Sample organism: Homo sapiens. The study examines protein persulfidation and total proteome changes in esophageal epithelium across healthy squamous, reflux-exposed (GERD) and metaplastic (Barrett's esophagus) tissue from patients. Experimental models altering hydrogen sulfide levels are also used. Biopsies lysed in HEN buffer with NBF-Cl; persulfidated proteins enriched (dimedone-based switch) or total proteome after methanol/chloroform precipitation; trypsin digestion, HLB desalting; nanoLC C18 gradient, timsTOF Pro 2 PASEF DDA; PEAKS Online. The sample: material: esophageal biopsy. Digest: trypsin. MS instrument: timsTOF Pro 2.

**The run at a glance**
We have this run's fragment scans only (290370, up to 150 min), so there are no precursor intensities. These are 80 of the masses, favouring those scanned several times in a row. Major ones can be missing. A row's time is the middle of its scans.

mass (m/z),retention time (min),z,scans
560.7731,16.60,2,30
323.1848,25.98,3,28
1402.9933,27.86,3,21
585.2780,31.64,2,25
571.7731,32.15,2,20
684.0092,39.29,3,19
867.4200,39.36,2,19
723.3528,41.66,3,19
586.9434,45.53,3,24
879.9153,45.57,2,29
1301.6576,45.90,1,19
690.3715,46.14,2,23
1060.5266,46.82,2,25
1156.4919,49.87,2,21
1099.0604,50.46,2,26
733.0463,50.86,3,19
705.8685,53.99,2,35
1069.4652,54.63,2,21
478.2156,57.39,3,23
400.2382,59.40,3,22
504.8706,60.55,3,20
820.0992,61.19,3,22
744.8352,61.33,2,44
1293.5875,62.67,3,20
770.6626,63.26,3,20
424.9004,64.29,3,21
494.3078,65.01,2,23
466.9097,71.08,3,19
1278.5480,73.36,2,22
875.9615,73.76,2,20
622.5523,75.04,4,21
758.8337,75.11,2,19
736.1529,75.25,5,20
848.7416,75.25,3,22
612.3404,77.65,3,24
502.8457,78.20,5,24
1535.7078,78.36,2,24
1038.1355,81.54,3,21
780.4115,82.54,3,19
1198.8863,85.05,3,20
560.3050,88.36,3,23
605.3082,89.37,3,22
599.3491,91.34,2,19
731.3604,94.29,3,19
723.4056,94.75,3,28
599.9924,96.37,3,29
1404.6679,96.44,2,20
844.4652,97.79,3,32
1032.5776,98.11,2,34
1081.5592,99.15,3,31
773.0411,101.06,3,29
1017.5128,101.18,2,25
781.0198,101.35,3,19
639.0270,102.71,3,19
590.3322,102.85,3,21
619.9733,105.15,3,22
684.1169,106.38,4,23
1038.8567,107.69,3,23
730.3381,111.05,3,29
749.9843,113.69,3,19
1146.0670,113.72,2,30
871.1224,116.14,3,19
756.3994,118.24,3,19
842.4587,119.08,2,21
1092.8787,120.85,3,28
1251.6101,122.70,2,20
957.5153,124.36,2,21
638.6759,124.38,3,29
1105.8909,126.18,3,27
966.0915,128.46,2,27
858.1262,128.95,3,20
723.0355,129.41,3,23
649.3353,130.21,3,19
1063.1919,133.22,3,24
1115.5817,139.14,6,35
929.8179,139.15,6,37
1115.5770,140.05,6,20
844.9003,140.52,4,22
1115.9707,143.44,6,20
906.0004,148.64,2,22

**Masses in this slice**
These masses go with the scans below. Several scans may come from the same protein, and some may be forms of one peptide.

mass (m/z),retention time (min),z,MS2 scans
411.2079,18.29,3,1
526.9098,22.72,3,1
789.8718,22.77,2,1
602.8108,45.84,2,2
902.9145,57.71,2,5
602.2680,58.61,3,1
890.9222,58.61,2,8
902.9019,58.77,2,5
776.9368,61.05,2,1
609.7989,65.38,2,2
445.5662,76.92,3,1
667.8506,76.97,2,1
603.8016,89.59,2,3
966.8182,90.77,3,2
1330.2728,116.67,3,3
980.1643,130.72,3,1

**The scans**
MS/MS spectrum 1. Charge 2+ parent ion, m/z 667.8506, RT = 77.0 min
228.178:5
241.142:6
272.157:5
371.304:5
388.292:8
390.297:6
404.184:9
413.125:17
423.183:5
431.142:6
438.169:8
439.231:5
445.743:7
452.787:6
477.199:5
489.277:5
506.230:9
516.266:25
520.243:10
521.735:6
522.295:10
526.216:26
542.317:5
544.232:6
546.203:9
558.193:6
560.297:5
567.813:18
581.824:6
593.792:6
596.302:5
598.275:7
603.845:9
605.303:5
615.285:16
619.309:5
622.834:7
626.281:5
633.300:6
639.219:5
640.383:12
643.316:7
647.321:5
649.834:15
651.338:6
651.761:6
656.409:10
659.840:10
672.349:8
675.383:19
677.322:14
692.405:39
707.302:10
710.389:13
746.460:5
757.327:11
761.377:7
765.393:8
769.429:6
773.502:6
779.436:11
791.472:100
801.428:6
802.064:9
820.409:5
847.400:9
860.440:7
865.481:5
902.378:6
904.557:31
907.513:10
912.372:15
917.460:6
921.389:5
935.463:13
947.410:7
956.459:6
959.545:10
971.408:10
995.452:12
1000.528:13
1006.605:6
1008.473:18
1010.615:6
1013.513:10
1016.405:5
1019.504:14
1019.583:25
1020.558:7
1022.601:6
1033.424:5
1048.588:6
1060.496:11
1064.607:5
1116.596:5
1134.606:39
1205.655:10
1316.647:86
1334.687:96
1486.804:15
Peptide: EADDIVNW(+3.99)LKK
Estimated probability: 90%
Also possible: none
Source protein: Protein disulfide-isomerase (P4HB, P07237)
Peak identities: y3 388.29 | y5 692.41 | y6 791.47 | y7 904.56 | y7^2+ 452.79 | y8 1019.58 | y9 1134.61 | y9^2+ 567.81 | y10 1205.66 | b4 431.14 | b5 544.23 | b7 757.33 | b8 947.41 | b9 1060.50 | y5-NH3 675.38 | y9-H2O 1116.60 | b4-H2O 413.13 | b5-H2O 526.22 | parent 1334.69

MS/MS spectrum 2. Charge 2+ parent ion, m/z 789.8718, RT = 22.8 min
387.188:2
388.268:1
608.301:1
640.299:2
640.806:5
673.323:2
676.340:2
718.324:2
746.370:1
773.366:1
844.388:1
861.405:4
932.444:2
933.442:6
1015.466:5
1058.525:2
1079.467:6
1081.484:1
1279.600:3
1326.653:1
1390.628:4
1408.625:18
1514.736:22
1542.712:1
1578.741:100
Peptide: AVESLM(+15.99)AANEEKDR
Estimated probability: 90%
Also possible: none
Source protein: Liprin-beta-1 (PPFIBP1, Q86W92)
Peak identities: y7 861.41 | y8 932.44 | y9 1079.47 | y11 1279.60 | y11^2+ 640.30 | y12 1408.63 | b4 387.19 | y7-NH3 844.39 | y11-CH4SO^2+ 608.30 | y12-H2O 1390.63 | parent 1578.74

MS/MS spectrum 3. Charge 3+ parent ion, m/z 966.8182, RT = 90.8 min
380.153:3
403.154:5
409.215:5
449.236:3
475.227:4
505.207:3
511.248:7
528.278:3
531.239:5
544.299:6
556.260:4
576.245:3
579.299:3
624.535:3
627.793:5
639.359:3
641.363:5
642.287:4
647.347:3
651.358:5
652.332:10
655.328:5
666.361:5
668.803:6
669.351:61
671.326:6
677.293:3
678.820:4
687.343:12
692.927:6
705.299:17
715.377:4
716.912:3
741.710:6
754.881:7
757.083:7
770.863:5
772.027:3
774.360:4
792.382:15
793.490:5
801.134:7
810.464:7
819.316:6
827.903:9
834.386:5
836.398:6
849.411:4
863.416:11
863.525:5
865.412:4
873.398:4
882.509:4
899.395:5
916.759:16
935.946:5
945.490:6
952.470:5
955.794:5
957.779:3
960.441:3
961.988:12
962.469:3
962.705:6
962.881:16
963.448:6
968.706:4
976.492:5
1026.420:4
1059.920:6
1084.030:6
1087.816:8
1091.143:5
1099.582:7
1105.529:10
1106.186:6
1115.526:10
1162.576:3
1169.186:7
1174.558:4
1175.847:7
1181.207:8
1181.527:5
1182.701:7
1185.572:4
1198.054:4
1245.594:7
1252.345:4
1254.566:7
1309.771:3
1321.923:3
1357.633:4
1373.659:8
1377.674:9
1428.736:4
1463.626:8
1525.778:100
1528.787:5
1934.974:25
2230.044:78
Peptide: IQENALPM(+15.99)M(+15.99)LAEPPQNLIAQSQSGTGK
Estimated probability: 90%
Also possible: none
Source protein: ATP-dependent RNA helicase DDX19A (DDX19A, Q9NUU7)
Peak identities: y5 449.24 | y8 792.38 | y9 863.42 | y10 976.49 | y13^2+ 666.36 | y14 1428.74 | y15 1525.78 | y16^2+ 827.90 | y21 2230.04 | y21^2+ 1115.53 | b5 556.26 | b6 669.35 | b12 1373.66 | y8-H2O 774.36 | y15-NH3^2+ 754.88 | b6-H2O 651.36 | b6-NH3 652.33 | a5 528.28 | int PM(+15.99)M(+15.99)LA 576.25

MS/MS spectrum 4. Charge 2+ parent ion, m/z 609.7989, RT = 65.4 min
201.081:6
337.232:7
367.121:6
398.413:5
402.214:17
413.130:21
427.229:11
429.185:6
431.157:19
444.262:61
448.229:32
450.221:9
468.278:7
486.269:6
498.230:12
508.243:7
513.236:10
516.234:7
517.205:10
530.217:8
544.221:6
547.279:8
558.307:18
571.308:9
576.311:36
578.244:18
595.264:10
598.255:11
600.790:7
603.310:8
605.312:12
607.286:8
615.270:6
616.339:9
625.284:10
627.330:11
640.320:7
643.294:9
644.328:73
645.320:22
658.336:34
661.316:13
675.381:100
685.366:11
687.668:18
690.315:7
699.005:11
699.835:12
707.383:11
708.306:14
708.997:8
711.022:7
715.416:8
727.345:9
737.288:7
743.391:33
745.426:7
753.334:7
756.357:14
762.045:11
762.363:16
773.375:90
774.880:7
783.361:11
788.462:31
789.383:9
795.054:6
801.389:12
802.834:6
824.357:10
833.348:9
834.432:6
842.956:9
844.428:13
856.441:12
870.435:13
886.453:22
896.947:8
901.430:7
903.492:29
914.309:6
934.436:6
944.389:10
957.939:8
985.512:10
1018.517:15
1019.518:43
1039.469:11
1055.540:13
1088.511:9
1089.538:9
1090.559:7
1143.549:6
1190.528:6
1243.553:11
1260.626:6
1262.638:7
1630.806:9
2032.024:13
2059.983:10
Compared with scan 1, the neutral mass is about 116.10 Da lighter. Shared peaks include scan 1's b5. Moved by the same mass: that scan's y5 to 576.31 (y4 here), y6 to 675.38 (y5 here), y7 to 788.46 (y6 here), y8 to 903.49 (y7 here), y9 to 1018.52 (y8 here).
Peptide: EADDIVNW(+15.99)LK
Estimated probability: 70%
Also possible: anything else [30%]
Source protein: Protein disulfide-isomerase (P4HB, P07237), if the peptide is right
Peak identities: y4 576.31 | y5 675.38 | y6 788.46 | y7 903.49 | y8 1018.52 | y9 1089.54 | b5 544.22 | b6 643.29 | y3-H2O 444.26 | y7-NH3 886.45 | b4-H2O 413.13 | b6-H2O 625.28 | parent-H2O^2+ 600.79

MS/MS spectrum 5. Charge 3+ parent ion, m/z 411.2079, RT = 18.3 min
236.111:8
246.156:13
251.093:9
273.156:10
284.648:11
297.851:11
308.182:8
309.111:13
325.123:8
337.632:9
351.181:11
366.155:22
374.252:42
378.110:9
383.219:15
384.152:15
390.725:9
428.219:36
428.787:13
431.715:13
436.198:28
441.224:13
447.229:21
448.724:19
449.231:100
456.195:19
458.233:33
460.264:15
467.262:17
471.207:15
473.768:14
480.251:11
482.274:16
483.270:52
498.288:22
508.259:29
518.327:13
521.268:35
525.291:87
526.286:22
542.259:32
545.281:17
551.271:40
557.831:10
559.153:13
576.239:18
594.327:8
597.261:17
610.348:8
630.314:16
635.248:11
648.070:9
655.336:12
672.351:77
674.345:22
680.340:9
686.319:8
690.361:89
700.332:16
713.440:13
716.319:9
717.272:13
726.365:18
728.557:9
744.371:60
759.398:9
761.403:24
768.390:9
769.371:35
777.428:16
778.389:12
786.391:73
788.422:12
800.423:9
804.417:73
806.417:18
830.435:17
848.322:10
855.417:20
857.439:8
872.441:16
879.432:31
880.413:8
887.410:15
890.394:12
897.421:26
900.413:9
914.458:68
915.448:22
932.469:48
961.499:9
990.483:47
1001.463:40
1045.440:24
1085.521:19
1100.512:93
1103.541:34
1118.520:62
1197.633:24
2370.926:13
Peptide: TASAPNLAETEK
Estimated probability: 85%
Also possible: anything else [15%]
Source protein: Liprin-beta-1 (PPFIBP1, Q86W92)
Peak identities: y6 690.36 | y7 804.42 | b5 428.22 | b6 542.26 | b7 655.34 | b8 726.37 | b9 855.42 | b11 1085.52 | y6-H2O 672.35 | y7-H2O 786.39 | y10-H2O^2+ 521.27

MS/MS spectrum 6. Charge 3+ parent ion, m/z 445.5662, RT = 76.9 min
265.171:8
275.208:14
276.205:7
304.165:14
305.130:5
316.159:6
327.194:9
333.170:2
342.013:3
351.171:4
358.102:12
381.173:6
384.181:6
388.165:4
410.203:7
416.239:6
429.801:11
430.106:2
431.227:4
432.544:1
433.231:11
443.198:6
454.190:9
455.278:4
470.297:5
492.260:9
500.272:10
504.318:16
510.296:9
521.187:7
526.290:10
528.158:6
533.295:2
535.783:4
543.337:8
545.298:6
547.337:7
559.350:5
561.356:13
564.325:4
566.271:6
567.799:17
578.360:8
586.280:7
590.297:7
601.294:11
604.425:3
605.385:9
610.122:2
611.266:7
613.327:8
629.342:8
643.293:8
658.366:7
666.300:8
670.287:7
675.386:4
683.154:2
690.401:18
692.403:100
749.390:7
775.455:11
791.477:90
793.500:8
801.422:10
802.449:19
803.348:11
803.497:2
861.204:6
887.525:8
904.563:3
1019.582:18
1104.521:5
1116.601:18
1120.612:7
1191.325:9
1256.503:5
Same neutral mass as scan 1, at another charge and at about the same time. The peaks in common include that scan's y5, y6, y7 and y8.
Peptide: EADDIVNW(+3.99)LKK
Estimated probability: 85%
Also possible: anything else [15%]
Source protein: Protein disulfide-isomerase (P4HB, P07237)
Peak identities: y2 275.21 | y4 578.36 | y5 692.40 | y6 791.48 | y7 904.56 | y8 1019.58 | y8^2+ 510.30 | b6 643.29 | y5-NH3 675.39 | y7-NH3 887.53 | y9-H2O 1116.60 | b10-NH3^2+ 586.28

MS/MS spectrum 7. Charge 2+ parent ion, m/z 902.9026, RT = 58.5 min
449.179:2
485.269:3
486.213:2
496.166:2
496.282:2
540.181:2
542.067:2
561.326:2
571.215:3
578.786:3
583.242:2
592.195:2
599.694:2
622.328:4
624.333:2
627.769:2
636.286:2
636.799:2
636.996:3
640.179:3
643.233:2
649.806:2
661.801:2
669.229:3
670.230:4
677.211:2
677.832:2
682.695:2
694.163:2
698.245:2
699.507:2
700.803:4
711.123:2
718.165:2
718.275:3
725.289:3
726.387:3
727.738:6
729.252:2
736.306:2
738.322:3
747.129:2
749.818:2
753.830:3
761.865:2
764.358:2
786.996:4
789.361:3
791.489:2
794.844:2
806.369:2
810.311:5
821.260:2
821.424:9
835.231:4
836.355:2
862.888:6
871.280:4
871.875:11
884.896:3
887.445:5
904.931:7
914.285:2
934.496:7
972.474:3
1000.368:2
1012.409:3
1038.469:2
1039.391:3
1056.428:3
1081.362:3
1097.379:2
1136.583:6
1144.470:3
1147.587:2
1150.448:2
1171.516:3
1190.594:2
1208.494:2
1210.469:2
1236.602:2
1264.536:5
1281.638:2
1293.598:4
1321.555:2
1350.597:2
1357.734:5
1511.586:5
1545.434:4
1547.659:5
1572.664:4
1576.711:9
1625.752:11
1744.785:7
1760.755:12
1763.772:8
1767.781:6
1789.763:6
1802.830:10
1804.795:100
Peptide: VDATEESDLAQQYGVR plus an aluminium ion in place of three protons (+23.958 Da), site not determined
Estimated probability: 35%
Also possible: anything else [65%]
Source protein: Protein disulfide-isomerase (P4HB, P07237), if the peptide is right
Peak identities: y5 622.33 | y7 821.42 | y8 934.50 | y10 1136.58 | b5 540.18 | b6 669.23 | b8 871.28 | parent 1804.80

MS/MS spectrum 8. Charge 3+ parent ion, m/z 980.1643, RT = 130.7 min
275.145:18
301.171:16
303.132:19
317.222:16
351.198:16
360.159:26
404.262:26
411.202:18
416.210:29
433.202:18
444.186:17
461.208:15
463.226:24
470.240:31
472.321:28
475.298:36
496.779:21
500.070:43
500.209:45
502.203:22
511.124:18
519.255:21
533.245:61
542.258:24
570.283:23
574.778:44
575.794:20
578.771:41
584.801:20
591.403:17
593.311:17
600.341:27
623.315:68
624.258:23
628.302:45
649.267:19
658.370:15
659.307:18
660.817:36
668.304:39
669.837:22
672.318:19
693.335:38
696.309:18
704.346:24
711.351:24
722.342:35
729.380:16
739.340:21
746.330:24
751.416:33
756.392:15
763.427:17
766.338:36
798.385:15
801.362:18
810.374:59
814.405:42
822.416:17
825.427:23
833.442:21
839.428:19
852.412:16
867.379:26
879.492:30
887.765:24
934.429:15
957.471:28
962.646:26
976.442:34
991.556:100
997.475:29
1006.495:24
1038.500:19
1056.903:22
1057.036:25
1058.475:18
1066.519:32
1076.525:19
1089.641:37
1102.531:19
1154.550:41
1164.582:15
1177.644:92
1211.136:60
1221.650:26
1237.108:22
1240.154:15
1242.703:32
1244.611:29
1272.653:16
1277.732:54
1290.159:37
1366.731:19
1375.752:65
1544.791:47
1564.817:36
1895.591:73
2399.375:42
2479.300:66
Peptide: (+42.01)-M(+15.99)LGTGPAAATTAATTSSNVSVLQQFASGLK
Estimated probability: 90%
Also possible: none
Source protein: Serine/threonine-protein kinase mTOR (MTOR, P42345)
Peak identities: y3 317.22 | y9 991.56 | y11 1177.64 | y15 1564.82 | y16^2+ 833.44 | y25^2+ 1211.14 | y27^2+ 1290.16 | b2 303.13 | b3 360.16 | b4 461.21 | y29-NH3^2+ 1366.73 | b5-H2O 500.21 | b7-H2O 668.30 | b8-H2O 739.34 | b9-H2O 810.37 | b13-H2O 1154.55 | a2 275.15

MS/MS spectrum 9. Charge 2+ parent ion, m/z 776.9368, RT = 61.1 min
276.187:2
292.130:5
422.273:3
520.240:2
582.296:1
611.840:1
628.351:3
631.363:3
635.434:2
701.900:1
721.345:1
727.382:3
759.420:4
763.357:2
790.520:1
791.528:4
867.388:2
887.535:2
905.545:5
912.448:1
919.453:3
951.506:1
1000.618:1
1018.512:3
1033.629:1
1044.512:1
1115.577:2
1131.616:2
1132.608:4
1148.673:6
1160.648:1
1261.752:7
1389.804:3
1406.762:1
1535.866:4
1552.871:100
Peptide: YQLDKDGVVLFKK
Estimated probability: 99%
Also possible: none
Source protein: Protein disulfide-isomerase (P4HB, P07237)
Peak identities: y3 422.27 | y7 790.52 | y8 905.55 | y9 1033.63 | y10 1148.67 | y11 1261.75 | y12 1389.80 | b2 292.13 | b4 520.24 | b6 763.36 | b8 919.45 | b9 1018.51 | b10 1131.62 | b12 1406.76 | y8-H2O 887.54 | parent 1552.87

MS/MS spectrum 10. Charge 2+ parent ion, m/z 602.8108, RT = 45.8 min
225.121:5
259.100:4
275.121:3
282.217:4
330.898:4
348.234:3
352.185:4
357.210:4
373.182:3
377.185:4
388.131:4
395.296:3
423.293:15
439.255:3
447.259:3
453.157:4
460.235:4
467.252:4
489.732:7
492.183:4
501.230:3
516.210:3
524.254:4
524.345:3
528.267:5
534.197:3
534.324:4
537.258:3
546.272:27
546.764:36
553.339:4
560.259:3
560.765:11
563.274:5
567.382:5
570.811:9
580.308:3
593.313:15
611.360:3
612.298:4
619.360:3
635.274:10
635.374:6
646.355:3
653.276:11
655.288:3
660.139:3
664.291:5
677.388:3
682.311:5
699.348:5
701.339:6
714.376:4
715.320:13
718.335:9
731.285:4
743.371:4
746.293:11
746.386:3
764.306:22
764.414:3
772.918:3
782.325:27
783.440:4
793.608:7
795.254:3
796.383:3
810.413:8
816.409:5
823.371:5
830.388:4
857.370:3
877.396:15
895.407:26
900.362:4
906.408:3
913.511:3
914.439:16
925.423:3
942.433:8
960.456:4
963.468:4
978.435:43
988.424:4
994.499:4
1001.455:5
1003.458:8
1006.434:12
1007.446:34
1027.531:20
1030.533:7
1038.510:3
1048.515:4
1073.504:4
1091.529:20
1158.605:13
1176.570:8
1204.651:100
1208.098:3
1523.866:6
Peptide: LIT(-18.01)LEEEM(+15.99)TK
Estimated probability: 70%
Also possible: LITLE(-18.01)EEM(+15.99)TK [10%]; LITLEEEM(+15.99)T(-18.01)K [5%]
Same sequence; the site is what is uncertain.
Source protein: Protein disulfide-isomerase (P4HB, P07237)
Peak identities under the best match: y5 653.28 | y6 782.33 | y7 895.41 | y8 978.44 | y8^2+ 489.73 | y9 1091.53 | y9^2+ 546.27 | b4 423.29 | b7 810.41 | y3-H2O 377.19 | y5-H2O 635.27 | y6-H2O 764.31 | y7-H2O 877.40 | y9-CH4SO 1027.53 | y9-H2O 1073.50 | y9-H2O^2+ 537.26 | b5-H2O 534.32 | a3 282.22 | parent-CH4SO^2+ 570.81 | int IT(-18.01)LE 439.26

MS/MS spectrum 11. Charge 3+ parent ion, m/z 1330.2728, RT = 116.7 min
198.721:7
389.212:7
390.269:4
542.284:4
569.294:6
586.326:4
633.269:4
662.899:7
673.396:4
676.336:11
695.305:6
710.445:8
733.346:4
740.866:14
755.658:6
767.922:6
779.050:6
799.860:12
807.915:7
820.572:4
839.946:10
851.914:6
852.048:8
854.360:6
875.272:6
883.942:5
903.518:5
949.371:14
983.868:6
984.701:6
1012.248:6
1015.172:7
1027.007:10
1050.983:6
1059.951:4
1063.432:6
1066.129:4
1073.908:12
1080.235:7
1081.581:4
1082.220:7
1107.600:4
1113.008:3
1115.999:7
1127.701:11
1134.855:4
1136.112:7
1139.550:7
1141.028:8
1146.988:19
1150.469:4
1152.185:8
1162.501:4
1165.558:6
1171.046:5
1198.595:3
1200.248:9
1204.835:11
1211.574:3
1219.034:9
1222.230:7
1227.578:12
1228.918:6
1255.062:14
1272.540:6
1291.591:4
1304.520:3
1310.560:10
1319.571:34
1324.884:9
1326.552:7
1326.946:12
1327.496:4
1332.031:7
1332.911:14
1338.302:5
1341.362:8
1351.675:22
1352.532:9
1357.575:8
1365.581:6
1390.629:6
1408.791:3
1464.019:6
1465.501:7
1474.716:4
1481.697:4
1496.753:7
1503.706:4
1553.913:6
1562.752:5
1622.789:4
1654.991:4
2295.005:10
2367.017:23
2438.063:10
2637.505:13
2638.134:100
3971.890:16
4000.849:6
Peptide: no reliable match

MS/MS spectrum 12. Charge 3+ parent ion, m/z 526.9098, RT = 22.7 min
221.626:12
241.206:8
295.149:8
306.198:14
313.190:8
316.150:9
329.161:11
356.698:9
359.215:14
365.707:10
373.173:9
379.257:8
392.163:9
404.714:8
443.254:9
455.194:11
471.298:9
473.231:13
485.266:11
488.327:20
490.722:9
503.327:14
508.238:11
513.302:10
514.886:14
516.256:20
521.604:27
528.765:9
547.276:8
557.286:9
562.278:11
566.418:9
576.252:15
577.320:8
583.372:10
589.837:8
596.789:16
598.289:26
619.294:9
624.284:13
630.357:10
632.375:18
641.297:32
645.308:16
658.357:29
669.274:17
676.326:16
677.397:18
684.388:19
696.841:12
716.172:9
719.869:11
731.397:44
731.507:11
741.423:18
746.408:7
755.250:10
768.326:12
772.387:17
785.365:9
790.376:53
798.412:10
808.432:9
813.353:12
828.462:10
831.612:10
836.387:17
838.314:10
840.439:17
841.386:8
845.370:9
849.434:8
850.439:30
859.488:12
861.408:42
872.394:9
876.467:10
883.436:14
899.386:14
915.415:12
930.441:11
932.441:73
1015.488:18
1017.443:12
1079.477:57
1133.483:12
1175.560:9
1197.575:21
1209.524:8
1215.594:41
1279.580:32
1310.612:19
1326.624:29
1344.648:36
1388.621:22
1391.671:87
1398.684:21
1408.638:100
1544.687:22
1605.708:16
Same neutral mass as scan 2, in a different charge state and at about the same time. The peaks in common include that scan's y7, y8, y9, y11 and y12.
Peptide: AVESLM(+15.99)AANEEKDR
Estimated probability: 90%
Also possible: none
Source protein: Liprin-beta-1 (PPFIBP1, Q86W92)
Peak identities: y4 547.28 | y5 676.33 | y6 790.38 | y7 861.41 | y8 932.44 | y9 1079.48 | y10^2+ 596.79 | y11 1279.58 | y12 1408.64 | b12^2+ 645.31 | y8-NH3 915.42 | y11-CH4SO 1215.59 | y12-CH4SO 1344.65 | int VES 316.15 | int EKD 373.17

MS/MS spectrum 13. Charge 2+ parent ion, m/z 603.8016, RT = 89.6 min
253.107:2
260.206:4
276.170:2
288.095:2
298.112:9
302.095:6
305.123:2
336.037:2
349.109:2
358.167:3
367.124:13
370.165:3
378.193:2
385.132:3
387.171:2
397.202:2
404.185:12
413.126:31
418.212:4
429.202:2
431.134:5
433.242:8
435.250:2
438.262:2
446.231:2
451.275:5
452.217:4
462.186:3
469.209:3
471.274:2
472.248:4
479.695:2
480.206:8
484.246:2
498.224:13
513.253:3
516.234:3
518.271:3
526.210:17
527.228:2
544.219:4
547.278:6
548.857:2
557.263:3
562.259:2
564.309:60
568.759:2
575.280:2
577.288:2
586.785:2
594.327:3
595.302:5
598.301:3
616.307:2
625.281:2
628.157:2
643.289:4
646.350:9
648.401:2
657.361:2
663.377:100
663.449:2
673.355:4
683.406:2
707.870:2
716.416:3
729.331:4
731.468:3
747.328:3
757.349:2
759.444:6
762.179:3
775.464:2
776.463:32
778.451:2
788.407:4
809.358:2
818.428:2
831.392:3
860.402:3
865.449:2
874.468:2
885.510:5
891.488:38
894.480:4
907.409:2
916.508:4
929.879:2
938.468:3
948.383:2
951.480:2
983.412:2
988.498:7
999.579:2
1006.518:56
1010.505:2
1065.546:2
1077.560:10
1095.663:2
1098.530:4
Compared with scan 6, the neutral mass is about 128.09 Da lighter. The peaks in common include that scan's b6. Moved by the same mass: that scan's y5 to 564.31 (y4 here), y6 to 663.38 (y5 here), y7 to 776.46 (y6 here), y8 to 891.49 (y7 here).
Peptide: EADDIVNW(+3.99)LK
Estimated probability: 85%
Also possible: anything else [15%]
Source protein: Protein disulfide-isomerase (P4HB, P07237)
Peak identities: y4 564.31 | y5 663.38 | y6 776.46 | y7 891.49 | y8 1006.52 | y9 1077.56 | b4 431.13 | b5 544.22 | b6 643.29 | y3-NH3 433.24 | y4-NH3 547.28 | y5-NH3 646.35 | y6-NH3 759.44 | y7-NH3 874.47 | y8-H2O 988.50 | b4-H2O 413.13 | b5-H2O 526.21 | b6-H2O 625.28 | int ADD 302.10 | int NW(+3.99) 305.12

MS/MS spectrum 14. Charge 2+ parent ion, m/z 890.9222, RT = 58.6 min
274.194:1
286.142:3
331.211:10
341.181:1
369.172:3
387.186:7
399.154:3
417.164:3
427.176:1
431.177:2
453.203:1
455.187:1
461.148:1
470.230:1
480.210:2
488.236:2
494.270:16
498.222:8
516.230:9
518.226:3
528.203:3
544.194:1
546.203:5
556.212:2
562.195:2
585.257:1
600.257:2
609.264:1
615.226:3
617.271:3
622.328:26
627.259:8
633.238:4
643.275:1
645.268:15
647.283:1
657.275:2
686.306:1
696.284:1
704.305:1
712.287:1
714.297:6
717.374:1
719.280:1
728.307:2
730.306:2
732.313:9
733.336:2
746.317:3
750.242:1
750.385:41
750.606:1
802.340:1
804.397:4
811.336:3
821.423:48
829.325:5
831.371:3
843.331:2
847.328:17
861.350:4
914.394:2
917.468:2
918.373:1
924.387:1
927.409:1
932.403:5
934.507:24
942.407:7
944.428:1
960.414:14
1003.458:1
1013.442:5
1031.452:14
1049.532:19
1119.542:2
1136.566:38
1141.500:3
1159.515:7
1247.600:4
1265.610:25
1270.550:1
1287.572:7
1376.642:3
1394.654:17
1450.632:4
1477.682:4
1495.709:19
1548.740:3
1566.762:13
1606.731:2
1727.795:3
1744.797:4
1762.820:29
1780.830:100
Peptide: VDATEESDLAQQYGVR
Estimated probability: 99%
Also possible: none
Source protein: Protein disulfide-isomerase (P4HB, P07237)
Peak identities: y3 331.21 | y4 494.27 | y5 622.33 | y6 750.39 | y7 821.42 | y8 934.51 | y9 1049.53 | y10 1136.57 | y11 1265.61 | y12 1394.65 | y13 1495.71 | y14 1566.76 | b3 286.14 | b4 387.19 | b5 516.23 | b6 645.27 | b7 732.31 | b8 847.33 | b9 960.41 | b10 1031.45 | b11 1159.52 | b12 1287.57 | b13 1450.63 | b15 1606.73 | y7-NH3 804.40 | y8-NH3 917.47 | y10-NH3 1119.54 | y11-H2O 1247.60 | y12-H2O 1376.64 | y13-H2O 1477.68 | y14-H2O 1548.74 | b4-H2O 369.17 | b5-H2O 498.22 | b6-H2O 627.26 | b7-H2O 714.30 | b8-H2O 829.33 | b9-H2O 942.41 | b10-H2O 1013.44 | b11-H2O 1141.50 | b12-NH3 1270.55 | a5 488.24 | a7 704.31 | a10 1003.46 | parent 1780.83 | int DATE 417.16 | int ATEE 431.18 | int EESD 461.15

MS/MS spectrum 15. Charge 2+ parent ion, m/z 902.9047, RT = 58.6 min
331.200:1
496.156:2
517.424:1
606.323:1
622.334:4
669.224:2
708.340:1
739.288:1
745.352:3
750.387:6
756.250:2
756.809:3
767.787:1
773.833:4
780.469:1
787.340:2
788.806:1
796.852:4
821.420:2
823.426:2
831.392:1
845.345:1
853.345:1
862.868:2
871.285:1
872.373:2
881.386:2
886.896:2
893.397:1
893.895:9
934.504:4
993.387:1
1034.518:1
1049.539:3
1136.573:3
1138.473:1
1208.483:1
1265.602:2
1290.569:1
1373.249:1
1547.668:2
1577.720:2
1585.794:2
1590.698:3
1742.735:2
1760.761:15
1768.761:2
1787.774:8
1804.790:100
Against scan 14, this peptide measures about 23.97 Da heavier. Shared peaks include scan 14's y5, y6, y7, y8, y9, y10 and y11. Shifted by that mass: that scan's b6 to 669.22, b8 to 871.29, y14 to 1590.70.
Peptide: VDATEESDLAQQYGVR plus an aluminium ion in place of three protons (+23.958 Da), site not determined
Estimated probability: 90%
Also possible: none
Source protein: Protein disulfide-isomerase (P4HB, P07237)
Peak identities: y5 622.33 | y6 750.39 | y7 821.42 | y8 934.50 | y9 1049.54 | y10 1136.57 | y11 1265.60 | y14 1590.70 | y15^2+ 853.35 | b6 669.22 | b7 756.25 | b8 871.29 | y14-NH3^2+ 787.34 | parent-H2O^2+ 893.90 | parent 1804.79

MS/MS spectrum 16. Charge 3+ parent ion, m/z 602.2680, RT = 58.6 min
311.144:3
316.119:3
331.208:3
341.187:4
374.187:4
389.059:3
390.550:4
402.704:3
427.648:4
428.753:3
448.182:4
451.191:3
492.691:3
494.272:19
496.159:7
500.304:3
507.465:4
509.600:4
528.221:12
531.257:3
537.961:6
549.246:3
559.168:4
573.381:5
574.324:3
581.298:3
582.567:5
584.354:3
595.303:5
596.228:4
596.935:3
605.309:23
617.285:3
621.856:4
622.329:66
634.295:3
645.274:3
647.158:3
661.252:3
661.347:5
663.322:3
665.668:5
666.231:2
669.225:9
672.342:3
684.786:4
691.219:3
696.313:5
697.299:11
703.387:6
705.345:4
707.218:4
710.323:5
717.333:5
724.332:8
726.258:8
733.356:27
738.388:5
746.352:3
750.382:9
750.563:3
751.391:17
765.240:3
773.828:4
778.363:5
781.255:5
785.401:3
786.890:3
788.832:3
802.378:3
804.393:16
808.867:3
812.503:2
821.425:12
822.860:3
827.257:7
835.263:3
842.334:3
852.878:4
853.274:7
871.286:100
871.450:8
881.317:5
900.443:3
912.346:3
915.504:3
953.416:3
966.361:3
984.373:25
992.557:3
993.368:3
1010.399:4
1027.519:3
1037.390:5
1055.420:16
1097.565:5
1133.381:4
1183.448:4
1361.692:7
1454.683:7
Peptide: VDATEESDLAQQYGVR + an aluminium ion in place of three protons (+23.958 Da) (site open)
Estimated probability: 40%
Also possible: anything else [60%]
Source protein: Protein disulfide-isomerase (P4HB, P07237), if the peptide is right
Peak identities: y3 331.21 | y4 494.27 | y5 622.33 | y6 750.38 | y7 821.43 | b6 669.23 | b8 871.29 | b9 984.37 | b10 1055.42 | y5-NH3 605.31 | y6-NH3 733.36 | y7-NH3 804.39 | y7-NH3^2+ 402.70 | b8-H2O 853.27 | b9-H2O 966.36 | b10-H2O 1037.39

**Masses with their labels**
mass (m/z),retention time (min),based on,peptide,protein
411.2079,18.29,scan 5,TASAPNLAETEK,PPFIBP1
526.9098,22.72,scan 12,AVESLM(+15.99)AANEEKDR,PPFIBP1
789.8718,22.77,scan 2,AVESLM(+15.99)AANEEKDR,PPFIBP1
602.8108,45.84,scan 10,LIT(-18.01)LEEEM(+15.99)TK (site uncertain),P4HB
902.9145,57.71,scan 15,"VDATEESDLAQQYGVR plus an aluminium ion in place of three protons (+23.958 Da), site not determined",P4HB
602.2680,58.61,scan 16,"VDATEESDLAQQYGVR plus an aluminium ion in place of three protons (+23.958 Da), site not determined (only a guess)","P4HB, if the peptide is right"
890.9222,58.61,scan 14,VDATEESDLAQQYGVR,P4HB
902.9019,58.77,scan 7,"VDATEESDLAQQYGVR and an aluminium ion in place of three protons (+23.958 Da), position not fixed by the fragments (only a guess)","P4HB, if the peptide is right"
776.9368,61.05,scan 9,YQLDKDGVVLFKK,P4HB
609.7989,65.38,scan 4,EADDIVNW(+15.99)LK (uncertain),"P4HB, if the peptide is right"
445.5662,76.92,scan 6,EADDIVNW(+3.99)LKK,P4HB
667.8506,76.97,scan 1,EADDIVNW(+3.99)LKK,P4HB
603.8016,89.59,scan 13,EADDIVNW(+3.99)LK,P4HB
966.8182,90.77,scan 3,IQENALPM(+15.99)M(+15.99)LAEPPQNLIAQSQSGTGK,DDX19A
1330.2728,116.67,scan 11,not assigned,-
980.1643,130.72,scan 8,(+42.01)-M(+15.99)LGTGPAAATTAATTSSNVSVLQQFASGLK,MTOR

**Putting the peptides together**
- Scans 1, 6, 9, 10, 13, 14 and 15: 5 peptides of Protein disulfide-isomerase (P4HB, P07237). These scans cover residues 82-97, 121-131, 196-208 and 317-326 of its 508 residues. Scans 4, 7 and 16 may belong here too.
- Scans 2, 5 and 12: 2 peptides of Liprin-beta-1 (PPFIBP1, Q86W92). These scans cover residues 311-324 and 538-549 of its 1011 residues.